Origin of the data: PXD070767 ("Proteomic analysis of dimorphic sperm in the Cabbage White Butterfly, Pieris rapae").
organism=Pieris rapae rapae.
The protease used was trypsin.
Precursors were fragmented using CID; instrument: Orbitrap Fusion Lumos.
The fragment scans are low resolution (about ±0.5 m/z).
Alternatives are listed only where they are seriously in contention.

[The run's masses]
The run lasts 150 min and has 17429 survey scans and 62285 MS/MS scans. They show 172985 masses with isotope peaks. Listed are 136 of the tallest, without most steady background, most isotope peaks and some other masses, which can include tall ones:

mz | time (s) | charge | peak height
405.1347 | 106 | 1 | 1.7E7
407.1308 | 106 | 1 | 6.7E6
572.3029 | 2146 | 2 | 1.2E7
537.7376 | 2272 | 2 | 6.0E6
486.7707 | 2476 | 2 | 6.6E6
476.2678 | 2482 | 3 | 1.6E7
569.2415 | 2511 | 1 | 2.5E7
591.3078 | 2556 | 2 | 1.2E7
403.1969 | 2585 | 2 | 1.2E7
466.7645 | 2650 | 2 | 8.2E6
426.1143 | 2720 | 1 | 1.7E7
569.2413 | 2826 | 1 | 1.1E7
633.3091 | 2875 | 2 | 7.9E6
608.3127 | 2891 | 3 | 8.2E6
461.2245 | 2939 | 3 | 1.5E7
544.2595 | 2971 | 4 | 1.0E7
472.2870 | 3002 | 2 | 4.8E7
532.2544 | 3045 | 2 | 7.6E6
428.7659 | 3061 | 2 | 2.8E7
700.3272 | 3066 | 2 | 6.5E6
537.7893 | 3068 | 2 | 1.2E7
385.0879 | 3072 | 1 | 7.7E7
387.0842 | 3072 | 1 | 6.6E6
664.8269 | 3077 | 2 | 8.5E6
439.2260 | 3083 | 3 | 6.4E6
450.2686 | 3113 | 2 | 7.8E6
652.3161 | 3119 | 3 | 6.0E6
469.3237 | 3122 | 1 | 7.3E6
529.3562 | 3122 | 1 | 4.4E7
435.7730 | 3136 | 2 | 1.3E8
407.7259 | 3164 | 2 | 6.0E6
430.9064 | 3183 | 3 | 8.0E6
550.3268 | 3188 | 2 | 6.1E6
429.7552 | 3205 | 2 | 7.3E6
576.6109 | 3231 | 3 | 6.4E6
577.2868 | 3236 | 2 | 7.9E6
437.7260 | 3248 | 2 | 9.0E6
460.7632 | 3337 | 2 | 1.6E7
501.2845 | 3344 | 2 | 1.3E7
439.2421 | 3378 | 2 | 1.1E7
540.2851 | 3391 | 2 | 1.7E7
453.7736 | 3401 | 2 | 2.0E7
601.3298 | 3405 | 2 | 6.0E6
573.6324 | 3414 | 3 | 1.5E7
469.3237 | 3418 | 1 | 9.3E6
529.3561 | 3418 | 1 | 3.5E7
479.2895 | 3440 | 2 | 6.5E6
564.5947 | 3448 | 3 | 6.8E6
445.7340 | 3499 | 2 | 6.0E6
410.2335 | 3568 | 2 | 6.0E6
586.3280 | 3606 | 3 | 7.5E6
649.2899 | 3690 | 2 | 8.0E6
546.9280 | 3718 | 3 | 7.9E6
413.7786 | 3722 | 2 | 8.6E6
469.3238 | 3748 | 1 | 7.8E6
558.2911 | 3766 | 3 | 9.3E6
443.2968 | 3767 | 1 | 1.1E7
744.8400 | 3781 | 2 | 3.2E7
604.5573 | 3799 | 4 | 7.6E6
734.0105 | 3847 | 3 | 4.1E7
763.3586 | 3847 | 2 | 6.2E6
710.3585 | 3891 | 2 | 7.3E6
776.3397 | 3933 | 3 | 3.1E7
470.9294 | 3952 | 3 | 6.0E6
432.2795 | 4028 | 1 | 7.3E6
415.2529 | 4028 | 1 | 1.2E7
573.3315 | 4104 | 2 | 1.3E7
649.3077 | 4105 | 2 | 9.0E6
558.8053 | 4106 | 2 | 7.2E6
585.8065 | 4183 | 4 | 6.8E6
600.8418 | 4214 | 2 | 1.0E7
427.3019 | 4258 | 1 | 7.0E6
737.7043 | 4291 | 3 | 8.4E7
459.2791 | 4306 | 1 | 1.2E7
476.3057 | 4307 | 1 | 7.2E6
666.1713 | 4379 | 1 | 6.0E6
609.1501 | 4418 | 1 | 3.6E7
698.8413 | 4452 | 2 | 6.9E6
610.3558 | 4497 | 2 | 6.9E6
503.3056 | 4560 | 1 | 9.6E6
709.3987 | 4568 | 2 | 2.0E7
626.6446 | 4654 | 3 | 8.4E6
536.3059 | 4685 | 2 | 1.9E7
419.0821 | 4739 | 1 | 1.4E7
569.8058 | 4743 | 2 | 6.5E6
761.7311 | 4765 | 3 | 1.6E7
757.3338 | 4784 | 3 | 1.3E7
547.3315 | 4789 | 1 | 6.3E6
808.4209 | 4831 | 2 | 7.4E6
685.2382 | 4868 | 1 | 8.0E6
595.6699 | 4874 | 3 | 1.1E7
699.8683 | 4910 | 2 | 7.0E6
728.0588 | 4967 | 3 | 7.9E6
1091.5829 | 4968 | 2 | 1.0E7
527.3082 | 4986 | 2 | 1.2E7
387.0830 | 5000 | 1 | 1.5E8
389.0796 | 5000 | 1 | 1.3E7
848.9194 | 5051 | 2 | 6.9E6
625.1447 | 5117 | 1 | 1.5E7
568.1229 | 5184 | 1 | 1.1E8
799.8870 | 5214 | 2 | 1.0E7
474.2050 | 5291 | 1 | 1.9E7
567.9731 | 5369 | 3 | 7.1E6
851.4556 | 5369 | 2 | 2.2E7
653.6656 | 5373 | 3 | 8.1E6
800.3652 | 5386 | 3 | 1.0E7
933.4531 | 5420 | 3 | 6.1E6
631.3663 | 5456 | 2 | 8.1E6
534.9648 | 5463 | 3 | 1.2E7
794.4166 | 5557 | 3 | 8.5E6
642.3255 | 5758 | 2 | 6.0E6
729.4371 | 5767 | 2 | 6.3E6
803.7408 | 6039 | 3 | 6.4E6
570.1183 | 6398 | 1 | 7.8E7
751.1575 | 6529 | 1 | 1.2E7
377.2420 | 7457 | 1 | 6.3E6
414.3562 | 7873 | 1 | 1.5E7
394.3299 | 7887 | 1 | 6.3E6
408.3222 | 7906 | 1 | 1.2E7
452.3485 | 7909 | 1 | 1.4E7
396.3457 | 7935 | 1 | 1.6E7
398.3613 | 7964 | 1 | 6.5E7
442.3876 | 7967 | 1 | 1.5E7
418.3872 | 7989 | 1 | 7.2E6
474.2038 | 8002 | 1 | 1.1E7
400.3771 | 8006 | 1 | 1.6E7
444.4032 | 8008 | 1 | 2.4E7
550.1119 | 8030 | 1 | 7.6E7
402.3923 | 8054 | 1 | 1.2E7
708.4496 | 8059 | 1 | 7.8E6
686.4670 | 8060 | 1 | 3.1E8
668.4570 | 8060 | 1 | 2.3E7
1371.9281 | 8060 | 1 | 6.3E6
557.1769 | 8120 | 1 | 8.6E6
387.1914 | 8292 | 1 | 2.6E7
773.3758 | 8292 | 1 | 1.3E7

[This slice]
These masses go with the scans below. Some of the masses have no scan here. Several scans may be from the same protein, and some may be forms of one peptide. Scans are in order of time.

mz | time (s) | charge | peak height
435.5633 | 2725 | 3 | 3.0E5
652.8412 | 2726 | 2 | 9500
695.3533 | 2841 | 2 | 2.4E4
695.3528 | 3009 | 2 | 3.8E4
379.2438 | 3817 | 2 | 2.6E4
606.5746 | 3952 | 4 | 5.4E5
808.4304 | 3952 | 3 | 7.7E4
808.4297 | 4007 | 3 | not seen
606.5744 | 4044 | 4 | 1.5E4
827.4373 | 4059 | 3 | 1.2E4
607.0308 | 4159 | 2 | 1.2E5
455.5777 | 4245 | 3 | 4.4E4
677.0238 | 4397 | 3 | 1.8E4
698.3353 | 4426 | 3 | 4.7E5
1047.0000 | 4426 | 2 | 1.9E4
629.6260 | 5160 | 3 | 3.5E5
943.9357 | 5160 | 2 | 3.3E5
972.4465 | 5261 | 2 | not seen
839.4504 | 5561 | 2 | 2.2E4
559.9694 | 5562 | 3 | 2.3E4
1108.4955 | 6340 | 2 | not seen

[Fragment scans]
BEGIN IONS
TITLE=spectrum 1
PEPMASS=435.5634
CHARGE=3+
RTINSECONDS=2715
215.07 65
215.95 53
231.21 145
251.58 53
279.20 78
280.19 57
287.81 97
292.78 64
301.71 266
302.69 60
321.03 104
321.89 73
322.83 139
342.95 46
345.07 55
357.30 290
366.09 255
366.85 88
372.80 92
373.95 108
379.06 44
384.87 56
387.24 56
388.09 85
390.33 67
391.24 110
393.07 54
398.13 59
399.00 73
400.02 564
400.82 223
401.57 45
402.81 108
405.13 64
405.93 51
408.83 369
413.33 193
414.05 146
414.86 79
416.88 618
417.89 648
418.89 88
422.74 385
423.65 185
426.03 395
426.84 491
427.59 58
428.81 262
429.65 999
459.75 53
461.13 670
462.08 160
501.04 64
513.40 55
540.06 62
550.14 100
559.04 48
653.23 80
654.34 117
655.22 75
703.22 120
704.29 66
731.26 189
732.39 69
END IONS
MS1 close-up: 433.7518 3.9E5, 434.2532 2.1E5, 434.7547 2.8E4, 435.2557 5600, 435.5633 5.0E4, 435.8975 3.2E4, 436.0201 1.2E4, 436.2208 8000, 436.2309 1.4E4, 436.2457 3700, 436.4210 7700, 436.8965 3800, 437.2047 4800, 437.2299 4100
Top hit: HLHLTEIPGC[+57.0215]K (confident)
Protein: Uncharacterized protein (PIBRA_LOCUS3501, A0A9P0T423, Pieris brassicae)
What each peak is:
p-H2O^3: 429.65
y4: 461.13
b7^2: 422.74
b6-H2O^2: 357.30
b5^2: 301.71
b6^2: 366.09
b6: 731.26
y4 iso1: 462.08
y4^2: 231.21
y6: 703.22
y7^2: 402.81
y5^2: 287.81
b3: 388.09
b6 iso1: 732.39
y6 iso1: 704.29

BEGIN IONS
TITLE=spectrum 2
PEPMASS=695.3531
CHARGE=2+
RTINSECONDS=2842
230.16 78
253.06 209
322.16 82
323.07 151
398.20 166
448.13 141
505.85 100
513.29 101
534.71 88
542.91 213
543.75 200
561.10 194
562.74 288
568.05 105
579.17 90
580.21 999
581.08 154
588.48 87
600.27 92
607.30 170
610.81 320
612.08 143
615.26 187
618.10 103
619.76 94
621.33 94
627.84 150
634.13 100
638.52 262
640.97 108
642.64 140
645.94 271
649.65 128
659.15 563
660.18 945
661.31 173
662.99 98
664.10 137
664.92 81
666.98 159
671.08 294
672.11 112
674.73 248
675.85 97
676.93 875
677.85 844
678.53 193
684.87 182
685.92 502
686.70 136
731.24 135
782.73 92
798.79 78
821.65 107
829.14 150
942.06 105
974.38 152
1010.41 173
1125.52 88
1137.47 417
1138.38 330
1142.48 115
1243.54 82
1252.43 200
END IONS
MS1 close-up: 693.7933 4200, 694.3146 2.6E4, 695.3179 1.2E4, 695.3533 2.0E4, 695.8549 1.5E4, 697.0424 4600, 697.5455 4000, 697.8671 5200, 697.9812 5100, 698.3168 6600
Top hit: HDYGGEGIITVTK (confident)
Protein: Uncharacterized protein (PIBRA_LOCUS3501, A0A9P0T423, Pieris brassicae)
What each peak is:
b6: 659.15
p-H2O^2: 685.92
y11: 1137.47
y11 iso1: 1138.38
b2: 253.06
y12: 1252.43
y5: 561.10
y10: 974.38
b8: 829.14
y4: 448.13
y7: 731.24
b11: 1142.48
b12: 1243.54
y2-H2O: 230.16

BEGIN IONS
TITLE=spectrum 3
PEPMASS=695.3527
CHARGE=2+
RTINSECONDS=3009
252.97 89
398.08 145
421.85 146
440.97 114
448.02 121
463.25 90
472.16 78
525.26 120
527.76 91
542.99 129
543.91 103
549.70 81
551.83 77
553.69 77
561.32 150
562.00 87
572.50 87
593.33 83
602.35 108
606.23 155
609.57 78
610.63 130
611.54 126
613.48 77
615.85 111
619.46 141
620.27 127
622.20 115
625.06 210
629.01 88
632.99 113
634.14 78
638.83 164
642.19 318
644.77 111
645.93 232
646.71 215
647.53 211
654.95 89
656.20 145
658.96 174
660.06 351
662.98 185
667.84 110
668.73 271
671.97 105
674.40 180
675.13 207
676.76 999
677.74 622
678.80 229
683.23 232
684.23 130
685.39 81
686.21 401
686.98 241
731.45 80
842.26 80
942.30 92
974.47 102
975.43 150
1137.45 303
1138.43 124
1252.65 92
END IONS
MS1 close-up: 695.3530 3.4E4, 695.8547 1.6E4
The same precursor as scan 2, but 3 min later. The peaks in common include scan 2's b2, b6, y4, y5, y7, y10, y11 and y12.
Top hit: HDYGGEGIITVTK (confident)
Protein: Uncharacterized protein (PIBRA_LOCUS3501, A0A9P0T423, Pieris brassicae)
What each peak is:
p-H2O^2: 686.21
y11: 1137.45
y6: 674.40
b6: 658.96
y5: 561.32
b3-H2O: 398.08
y11 iso1: 1138.43
y4: 448.02
y10: 974.47
y12: 1252.65
b9: 942.30
b2: 252.97
y7: 731.45
b9^2: 472.16
b12-H2O^2: 613.48

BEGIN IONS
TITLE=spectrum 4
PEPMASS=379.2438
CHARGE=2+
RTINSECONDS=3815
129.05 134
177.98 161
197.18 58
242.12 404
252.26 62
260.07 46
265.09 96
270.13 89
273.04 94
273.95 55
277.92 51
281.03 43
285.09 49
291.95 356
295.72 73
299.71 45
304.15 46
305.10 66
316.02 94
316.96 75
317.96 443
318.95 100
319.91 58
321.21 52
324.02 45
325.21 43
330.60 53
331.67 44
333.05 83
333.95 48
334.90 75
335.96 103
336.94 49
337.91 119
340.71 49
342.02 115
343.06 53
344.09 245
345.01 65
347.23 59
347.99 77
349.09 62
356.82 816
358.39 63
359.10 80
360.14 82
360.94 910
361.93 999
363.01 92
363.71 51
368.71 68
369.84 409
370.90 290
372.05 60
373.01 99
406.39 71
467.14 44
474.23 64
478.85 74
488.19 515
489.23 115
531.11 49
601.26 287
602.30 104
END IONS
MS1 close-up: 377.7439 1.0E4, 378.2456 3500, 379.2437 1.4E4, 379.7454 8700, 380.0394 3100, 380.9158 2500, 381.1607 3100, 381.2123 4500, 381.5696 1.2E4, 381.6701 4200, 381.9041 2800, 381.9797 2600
Top hit: no reliable match

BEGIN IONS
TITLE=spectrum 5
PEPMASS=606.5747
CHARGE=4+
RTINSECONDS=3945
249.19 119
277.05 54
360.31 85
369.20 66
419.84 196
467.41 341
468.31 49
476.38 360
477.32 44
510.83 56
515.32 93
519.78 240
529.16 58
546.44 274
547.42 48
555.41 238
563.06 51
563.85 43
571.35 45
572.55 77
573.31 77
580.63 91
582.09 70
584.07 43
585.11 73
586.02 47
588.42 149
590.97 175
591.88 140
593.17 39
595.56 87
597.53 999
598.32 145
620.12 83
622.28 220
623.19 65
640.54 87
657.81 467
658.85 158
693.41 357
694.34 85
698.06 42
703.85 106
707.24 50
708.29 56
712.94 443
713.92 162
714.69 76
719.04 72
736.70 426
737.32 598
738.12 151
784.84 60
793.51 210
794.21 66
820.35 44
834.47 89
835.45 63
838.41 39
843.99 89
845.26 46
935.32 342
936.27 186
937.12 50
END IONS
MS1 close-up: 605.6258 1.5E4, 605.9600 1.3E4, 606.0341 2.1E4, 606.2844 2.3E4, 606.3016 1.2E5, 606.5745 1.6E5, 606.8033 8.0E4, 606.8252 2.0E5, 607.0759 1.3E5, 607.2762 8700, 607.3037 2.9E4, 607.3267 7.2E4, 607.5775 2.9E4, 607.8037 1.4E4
Top hit: LRPGVTLTLSAAVDGQNFNAGGHK (probable)
Protein: Voltage-dependent anion-selective channel protein 3 (PMACD_LOCUS5156, A0A821QYU7, Pieris macdunnoughi)
What each peak is:
y13^2: 657.81
y15^2: 736.70
b9^2: 476.38
y14^2: 693.41
b10^2: 519.78
b11^2: 555.41
y12^2: 622.28
y16^2: 793.51
b8^2: 419.84
b12^2: 590.97
y10^2: 515.32
y17^2: 843.99
b13^2: 640.54
b14^2: 698.06

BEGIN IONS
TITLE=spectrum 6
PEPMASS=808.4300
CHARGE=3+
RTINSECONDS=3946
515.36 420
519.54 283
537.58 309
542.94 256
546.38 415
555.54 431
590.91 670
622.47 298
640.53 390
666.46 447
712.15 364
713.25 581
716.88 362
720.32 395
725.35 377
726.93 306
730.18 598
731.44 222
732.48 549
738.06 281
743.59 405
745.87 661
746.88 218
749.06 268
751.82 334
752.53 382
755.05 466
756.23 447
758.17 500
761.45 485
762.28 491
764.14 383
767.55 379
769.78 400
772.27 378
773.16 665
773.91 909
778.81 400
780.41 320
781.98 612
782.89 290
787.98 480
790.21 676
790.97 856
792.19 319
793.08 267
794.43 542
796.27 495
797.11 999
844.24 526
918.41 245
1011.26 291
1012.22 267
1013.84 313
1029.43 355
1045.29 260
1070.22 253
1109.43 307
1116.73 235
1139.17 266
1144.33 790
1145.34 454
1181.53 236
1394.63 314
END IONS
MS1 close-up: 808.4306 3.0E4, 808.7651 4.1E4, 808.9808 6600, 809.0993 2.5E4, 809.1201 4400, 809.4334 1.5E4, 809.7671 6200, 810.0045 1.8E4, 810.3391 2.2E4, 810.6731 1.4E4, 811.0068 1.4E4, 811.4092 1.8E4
Same neutral mass as scan 5, in a different charge state and at about the same time. Recurring here: scan 5's b10^2, b12^2, b13^2 and y12^2.
Top hit: LRPGVTLTLSAAVDGQNFNAGGHK (probable)
Protein: Voltage-dependent anion-selective channel protein 3 (PMACD_LOCUS5156, A0A821QYU7, Pieris macdunnoughi)
What each peak is:
y11: 1144.33
b16^2: 790.21
b12^2: 590.91
y7: 730.18
y8: 844.24
y11 iso1: 1145.34
b13^2: 640.53
y10: 1029.43
b14: 1394.63
b20^2: 1013.84
b11: 1109.43
y12^2: 622.47
y10-H2O: 1011.26
b10^2: 519.54
b23^2: 1139.17
b22^2: 1070.22

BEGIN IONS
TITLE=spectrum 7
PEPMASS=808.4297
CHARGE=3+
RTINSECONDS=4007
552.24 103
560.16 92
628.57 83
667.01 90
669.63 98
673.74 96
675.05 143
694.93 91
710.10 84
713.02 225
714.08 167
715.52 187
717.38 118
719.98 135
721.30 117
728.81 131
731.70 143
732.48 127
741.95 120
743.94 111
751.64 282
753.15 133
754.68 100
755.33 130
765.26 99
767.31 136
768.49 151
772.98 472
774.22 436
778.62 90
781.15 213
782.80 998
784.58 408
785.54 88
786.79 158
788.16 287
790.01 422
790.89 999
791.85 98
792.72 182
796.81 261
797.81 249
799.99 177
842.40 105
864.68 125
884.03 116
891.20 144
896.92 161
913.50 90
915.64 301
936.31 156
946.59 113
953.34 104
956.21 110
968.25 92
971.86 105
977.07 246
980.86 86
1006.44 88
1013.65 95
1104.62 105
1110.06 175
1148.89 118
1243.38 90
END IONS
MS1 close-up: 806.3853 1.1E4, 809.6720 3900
Top hit: LRPGVTLTLSAAVDGQNFNAGGHK (possible)
Protein: Voltage-dependent anion-selective channel protein 3 (PMACD_LOCUS5156, A0A821QYU7, Pieris macdunnoughi), if the peptide is right
What each peak is:
b16^2: 790.89
y16-H2O^2: 784.58
b20^2: 1013.65

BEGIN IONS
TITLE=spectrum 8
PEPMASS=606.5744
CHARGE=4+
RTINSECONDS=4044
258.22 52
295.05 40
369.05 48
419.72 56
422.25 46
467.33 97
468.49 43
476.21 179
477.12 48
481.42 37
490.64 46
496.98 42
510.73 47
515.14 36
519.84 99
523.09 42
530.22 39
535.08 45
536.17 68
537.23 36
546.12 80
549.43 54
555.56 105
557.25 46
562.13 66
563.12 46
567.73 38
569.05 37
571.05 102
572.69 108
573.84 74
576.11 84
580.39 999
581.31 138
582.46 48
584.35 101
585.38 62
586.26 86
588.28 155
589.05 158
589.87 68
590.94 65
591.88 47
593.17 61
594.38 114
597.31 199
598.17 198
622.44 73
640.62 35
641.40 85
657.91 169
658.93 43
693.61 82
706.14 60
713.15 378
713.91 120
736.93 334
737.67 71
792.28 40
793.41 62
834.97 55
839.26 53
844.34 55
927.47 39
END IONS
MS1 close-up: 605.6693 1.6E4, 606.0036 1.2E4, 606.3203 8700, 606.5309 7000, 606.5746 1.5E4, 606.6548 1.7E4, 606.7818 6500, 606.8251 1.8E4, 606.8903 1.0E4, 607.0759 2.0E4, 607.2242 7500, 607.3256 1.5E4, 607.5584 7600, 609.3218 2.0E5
Same precursor as scan 5, but 2 min later. Recurring here: that scan's b9^2, b10^2, b11^2, y12^2, y13^2, y14^2, y15^2 and y16^2.
Top hit: LRPGVTLTLSAAVDGQNFNAGGHK (probable)
Protein: Voltage-dependent anion-selective channel protein 3 (PMACD_LOCUS5156, A0A821QYU7, Pieris macdunnoughi)
What each peak is:
y15^2: 736.93
b9^2: 476.21
y13^2: 657.91
y11^2: 572.69
b11^2: 555.56
b10^2: 519.84
y14^2: 693.61
y12^2: 622.44
y16^2: 793.41

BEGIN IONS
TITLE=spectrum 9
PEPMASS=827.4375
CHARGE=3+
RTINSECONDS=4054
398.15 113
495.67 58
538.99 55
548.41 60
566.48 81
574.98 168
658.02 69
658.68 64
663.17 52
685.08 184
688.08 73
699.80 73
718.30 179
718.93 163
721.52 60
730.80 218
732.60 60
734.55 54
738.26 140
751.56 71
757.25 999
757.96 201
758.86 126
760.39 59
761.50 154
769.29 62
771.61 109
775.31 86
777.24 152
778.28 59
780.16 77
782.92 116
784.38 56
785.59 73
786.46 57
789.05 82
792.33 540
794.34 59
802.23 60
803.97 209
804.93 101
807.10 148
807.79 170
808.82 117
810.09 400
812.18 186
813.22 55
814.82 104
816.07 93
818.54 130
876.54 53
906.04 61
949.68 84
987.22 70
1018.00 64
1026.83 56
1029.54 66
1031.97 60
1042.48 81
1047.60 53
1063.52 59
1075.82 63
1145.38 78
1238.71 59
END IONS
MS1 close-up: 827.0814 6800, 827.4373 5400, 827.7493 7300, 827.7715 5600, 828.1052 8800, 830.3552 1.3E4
Top hit: not identified

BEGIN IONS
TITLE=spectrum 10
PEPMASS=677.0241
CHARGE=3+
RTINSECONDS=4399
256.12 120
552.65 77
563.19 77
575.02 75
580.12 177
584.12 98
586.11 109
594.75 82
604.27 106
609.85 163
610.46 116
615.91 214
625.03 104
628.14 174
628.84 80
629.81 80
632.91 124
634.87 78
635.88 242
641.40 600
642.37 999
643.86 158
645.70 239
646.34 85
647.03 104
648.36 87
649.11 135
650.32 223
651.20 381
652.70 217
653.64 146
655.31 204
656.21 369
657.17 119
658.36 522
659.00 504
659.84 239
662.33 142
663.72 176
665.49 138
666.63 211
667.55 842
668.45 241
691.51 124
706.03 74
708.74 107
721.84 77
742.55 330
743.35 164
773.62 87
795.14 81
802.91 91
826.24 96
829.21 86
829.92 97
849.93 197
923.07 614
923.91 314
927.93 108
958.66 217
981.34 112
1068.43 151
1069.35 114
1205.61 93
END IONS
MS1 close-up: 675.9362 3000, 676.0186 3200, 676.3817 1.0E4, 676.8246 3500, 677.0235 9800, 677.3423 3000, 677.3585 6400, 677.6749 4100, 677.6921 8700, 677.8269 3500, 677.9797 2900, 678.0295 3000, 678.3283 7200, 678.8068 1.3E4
Top hit: not identified

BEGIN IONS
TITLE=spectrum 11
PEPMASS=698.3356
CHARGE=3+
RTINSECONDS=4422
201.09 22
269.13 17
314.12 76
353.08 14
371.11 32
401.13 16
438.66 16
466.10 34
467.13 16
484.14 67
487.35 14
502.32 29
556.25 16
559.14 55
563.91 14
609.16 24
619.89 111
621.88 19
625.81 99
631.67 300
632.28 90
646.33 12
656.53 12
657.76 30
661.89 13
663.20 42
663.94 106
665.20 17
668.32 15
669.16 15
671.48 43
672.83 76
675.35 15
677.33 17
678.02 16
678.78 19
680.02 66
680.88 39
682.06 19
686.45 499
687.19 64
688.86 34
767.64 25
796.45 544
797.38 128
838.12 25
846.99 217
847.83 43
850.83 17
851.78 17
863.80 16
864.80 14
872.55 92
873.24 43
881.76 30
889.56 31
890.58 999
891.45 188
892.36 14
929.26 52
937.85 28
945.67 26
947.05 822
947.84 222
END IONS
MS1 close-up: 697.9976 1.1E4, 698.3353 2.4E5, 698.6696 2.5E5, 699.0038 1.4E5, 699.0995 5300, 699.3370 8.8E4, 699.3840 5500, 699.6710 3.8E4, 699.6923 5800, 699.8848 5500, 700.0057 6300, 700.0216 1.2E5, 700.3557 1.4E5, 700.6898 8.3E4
Top hit: SLISTPC[+57.0215]WSHGGIC[+57.0215]INYK (probable)
Protein: Uncharacterized protein (PIBRA_LOCUS3501, A0A9P0T423, Pieris brassicae)
What each peak is:
y15^2: 890.58
y16^2: 947.05
y13^2: 796.45
y16^3: 631.67
y14^2: 846.99
y16-H2O^3: 625.81
b3: 314.12
b5: 502.32
b2: 201.09

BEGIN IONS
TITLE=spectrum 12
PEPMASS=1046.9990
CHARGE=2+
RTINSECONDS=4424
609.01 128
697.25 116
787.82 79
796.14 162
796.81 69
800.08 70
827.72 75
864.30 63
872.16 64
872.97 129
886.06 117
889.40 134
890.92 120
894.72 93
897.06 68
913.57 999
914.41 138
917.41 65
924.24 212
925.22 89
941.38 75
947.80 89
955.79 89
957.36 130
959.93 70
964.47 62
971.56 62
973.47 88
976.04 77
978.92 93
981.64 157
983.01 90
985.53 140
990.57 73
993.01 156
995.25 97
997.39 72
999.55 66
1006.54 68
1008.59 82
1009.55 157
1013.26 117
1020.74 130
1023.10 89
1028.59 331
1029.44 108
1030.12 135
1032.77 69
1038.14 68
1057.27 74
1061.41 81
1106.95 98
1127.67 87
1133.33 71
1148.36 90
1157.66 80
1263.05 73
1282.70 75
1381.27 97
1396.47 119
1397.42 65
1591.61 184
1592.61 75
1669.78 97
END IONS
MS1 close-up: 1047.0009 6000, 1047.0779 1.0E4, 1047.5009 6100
Top hit: SLISTPC[+57.0215]WSHGGIC[+57.0215]INYK (probable)
Protein: Uncharacterized protein (PIBRA_LOCUS3501, A0A9P0T423, Pieris brassicae)
What each peak is:
y8: 924.24
y13: 1591.61
b13: 1396.47
y5: 697.25
b15: 1669.78
y10: 1148.36
y8 iso1: 925.22
y9: 1061.41
y13 iso1: 1592.61
p-H2O^2: 1038.14
a8: 917.41
b13 iso1: 1397.42

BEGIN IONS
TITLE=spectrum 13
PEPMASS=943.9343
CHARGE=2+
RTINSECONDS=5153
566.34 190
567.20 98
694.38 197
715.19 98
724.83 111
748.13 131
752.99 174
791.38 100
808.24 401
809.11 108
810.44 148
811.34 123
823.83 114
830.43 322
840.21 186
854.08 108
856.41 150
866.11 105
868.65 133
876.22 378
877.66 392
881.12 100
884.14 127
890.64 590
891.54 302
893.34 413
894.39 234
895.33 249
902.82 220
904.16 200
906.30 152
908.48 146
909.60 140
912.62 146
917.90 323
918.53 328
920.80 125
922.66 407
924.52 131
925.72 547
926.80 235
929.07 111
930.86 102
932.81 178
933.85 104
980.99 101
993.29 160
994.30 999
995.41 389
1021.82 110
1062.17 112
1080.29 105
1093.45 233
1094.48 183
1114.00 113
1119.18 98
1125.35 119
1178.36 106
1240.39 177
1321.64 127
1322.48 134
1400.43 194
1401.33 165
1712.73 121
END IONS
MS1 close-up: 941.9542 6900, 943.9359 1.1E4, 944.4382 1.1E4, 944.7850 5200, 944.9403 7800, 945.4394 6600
Top hit: LNVC[+57.0215]C[+57.0215]FVWNQYEVR (confident)
Protein: Uncharacterized protein (PIBRA_LOCUS3501, A0A9P0T423, Pieris brassicae)
What each peak is:
y7: 994.30
b7: 893.34
y6: 808.24
y7 iso1: 995.41
y12^2: 830.43
b7 iso1: 894.39
y8: 1093.45
y5: 694.38
y10: 1400.43
y4: 566.34
y8 iso1: 1094.48
y9: 1240.39
y10 iso1: 1401.33
b10: 1321.64
b13: 1712.73
y6 iso1: 809.11
y6-NH3: 791.38

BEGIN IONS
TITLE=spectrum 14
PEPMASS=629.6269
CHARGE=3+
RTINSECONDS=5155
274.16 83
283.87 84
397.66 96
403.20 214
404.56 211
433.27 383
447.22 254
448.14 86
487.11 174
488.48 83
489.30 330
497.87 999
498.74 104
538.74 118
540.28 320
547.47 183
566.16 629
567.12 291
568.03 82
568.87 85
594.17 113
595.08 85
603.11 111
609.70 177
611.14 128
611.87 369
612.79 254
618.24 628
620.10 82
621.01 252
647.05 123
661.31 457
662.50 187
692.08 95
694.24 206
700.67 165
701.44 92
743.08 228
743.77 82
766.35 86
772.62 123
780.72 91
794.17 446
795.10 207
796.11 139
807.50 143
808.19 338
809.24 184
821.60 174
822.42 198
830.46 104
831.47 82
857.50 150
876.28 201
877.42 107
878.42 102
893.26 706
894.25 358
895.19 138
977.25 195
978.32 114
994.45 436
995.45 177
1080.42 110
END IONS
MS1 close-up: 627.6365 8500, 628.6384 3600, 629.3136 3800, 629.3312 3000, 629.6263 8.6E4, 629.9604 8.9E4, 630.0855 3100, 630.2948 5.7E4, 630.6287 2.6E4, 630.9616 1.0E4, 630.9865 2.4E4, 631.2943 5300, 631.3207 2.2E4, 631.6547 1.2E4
The same neutral mass as scan 13, in a different charge state and at about the same time. Recurring here: scan 13's b7, y4, y5, y6, y7 and y12^2.
Top hit: LNVC[+57.0215]C[+57.0215]FVWNQYEVR (confident)
Protein: Uncharacterized protein (PIBRA_LOCUS3501, A0A9P0T423, Pieris brassicae)
What each peak is:
y7^2: 497.87
b7: 893.26
y4: 566.16
b10^2: 661.31
b6: 794.17
y7: 994.45
b7 iso1: 894.25
y6: 808.19
b8^2: 540.28
y4 iso1: 567.12
b7^2: 447.22
y9^2: 621.01
y3: 403.20
y6^2: 404.56
b6 iso1: 795.10
y5: 694.24
y6 iso1: 809.24
y8^2: 547.47
y7 iso1: 995.45
b4: 487.11
y10^2: 700.67
b12^2: 807.50
b5: 647.05
y12^2: 830.46
y11^2: 780.72
y2: 274.16

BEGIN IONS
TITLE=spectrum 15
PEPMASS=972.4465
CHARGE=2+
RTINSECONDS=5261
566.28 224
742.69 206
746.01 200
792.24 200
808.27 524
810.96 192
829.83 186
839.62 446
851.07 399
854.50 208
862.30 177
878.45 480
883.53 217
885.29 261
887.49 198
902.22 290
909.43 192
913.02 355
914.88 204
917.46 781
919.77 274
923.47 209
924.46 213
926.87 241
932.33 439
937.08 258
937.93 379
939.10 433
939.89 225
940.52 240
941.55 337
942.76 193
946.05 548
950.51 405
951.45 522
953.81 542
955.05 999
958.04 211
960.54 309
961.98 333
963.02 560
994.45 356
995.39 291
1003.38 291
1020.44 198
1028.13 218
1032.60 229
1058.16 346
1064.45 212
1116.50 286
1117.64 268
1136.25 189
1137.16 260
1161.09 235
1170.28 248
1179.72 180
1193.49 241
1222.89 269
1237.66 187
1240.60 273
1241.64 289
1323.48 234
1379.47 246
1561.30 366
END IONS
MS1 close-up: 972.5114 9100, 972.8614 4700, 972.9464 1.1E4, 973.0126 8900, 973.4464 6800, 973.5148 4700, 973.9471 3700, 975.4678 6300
Top hit: [+57.0215]-LNVC[+57.0215]C[+57.0215]FVWNQYEVR (unlikely)
Protein: Uncharacterized protein (PIBRA_LOCUS3501, A0A9P0T423, Pieris brassicae), if the peptide is right
What each peak is:
p-H2O^2: 963.02
y6: 808.27
b7-H2O: 932.33
b7: 950.51
b6: 851.07
y7: 994.45
y9: 1240.60
y4: 566.28
y13^2: 887.49
b8: 1136.25

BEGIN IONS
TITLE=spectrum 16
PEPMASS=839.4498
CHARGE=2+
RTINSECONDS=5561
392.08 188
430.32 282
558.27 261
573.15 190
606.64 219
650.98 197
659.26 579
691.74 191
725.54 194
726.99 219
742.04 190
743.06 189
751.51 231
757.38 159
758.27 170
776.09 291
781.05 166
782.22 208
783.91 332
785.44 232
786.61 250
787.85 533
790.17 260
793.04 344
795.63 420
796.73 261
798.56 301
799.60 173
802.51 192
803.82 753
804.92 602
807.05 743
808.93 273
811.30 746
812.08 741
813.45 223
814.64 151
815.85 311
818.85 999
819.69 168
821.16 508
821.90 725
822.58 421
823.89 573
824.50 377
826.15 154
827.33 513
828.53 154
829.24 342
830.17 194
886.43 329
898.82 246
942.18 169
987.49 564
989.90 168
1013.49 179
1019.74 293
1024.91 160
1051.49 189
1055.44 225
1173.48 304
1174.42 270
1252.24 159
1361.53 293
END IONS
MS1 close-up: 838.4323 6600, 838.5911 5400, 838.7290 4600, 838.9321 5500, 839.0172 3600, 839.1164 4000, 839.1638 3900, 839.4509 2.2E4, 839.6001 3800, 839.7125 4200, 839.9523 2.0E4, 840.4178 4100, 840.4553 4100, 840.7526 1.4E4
Top hit: LDYLWTQVTQIAAR (probable)
Protein: Uncharacterized protein (PMACD_LOCUS205, A0A821L0W8, Pieris macdunnoughi)
What each peak is:
y6: 659.26
y9: 987.49
y8: 886.43
y10: 1173.48
b11: 1361.53
y4: 430.32
y10 iso1: 1174.42
y5: 558.27
y12^2: 725.54
b3: 392.08
y7: 758.27

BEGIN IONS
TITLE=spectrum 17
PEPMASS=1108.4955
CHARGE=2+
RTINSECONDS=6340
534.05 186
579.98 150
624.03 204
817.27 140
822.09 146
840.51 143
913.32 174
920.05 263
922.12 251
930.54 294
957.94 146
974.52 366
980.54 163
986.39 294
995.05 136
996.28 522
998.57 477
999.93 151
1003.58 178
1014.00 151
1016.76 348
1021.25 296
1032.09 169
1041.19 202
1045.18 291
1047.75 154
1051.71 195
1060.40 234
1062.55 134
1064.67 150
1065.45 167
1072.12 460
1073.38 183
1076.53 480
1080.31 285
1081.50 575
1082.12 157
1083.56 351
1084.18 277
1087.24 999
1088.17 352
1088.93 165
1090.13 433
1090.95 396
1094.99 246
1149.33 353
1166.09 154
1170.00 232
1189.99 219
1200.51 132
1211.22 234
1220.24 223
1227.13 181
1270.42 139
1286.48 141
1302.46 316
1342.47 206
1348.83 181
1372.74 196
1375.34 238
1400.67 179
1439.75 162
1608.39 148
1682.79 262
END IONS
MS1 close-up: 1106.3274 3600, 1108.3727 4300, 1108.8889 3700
Top hit: no peptide assigned

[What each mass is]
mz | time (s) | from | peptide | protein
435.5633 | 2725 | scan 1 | HLHLTEIPGC[+57.0215]K | Uncharacterized protein (A0A9P0T423)
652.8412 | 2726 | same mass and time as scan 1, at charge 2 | HLHLTEIPGC[+57.0215]K | Uncharacterized protein (A0A9P0T423)
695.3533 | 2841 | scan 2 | HDYGGEGIITVTK | Uncharacterized protein (A0A9P0T423)
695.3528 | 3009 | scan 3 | HDYGGEGIITVTK | Uncharacterized protein (A0A9P0T423)
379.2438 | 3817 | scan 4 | no label | -
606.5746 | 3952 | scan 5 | LRPGVTLTLSAAVDGQNFNAGGHK | Voltage-dependent anion-selective channel protein 3 (A0A821QYU7)
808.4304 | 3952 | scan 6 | LRPGVTLTLSAAVDGQNFNAGGHK | Voltage-dependent anion-selective channel protein 3 (A0A821QYU7)
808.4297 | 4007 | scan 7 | LRPGVTLTLSAAVDGQNFNAGGHK (uncertain) | Voltage-dependent anion-selective channel protein 3 (A0A821QYU7), if the peptide is right
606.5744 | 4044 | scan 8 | LRPGVTLTLSAAVDGQNFNAGGHK | Voltage-dependent anion-selective channel protein 3 (A0A821QYU7)
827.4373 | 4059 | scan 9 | no label | -
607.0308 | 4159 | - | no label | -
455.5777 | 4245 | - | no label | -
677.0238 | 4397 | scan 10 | no label | -
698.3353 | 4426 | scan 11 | SLISTPC[+57.0215]WSHGGIC[+57.0215]INYK | Uncharacterized protein (A0A9P0T423)
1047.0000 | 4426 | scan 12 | SLISTPC[+57.0215]WSHGGIC[+57.0215]INYK | Uncharacterized protein (A0A9P0T423)
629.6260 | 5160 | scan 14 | LNVC[+57.0215]C[+57.0215]FVWNQYEVR | Uncharacterized protein (A0A9P0T423)
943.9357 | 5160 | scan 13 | LNVC[+57.0215]C[+57.0215]FVWNQYEVR | Uncharacterized protein (A0A9P0T423)
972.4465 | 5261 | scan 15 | [+57.0215]-LNVC[+57.0215]C[+57.0215]FVWNQYEVR (only a guess) | Uncharacterized protein (A0A9P0T423), if the peptide is right
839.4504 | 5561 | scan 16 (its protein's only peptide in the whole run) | LDYLWTQVTQIAAR | Uncharacterized protein (A0A821L0W8) (rests on one peptide)
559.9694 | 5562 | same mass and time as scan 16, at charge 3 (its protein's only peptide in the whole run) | LDYLWTQVTQIAAR | Uncharacterized protein (A0A821L0W8) (rests on one peptide)
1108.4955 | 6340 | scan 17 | no label | -

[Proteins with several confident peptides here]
- Scans 1, 2, 3, 11, 12, 13 and 14: 4 peptides of Uncharacterized protein (PIBRA_LOCUS3501, A0A9P0T423, Pieris brassicae). These scans cover residues 60-77, 82-92, 95-108 and 126-138 of its 157 residues. Scan 15 may belong here too.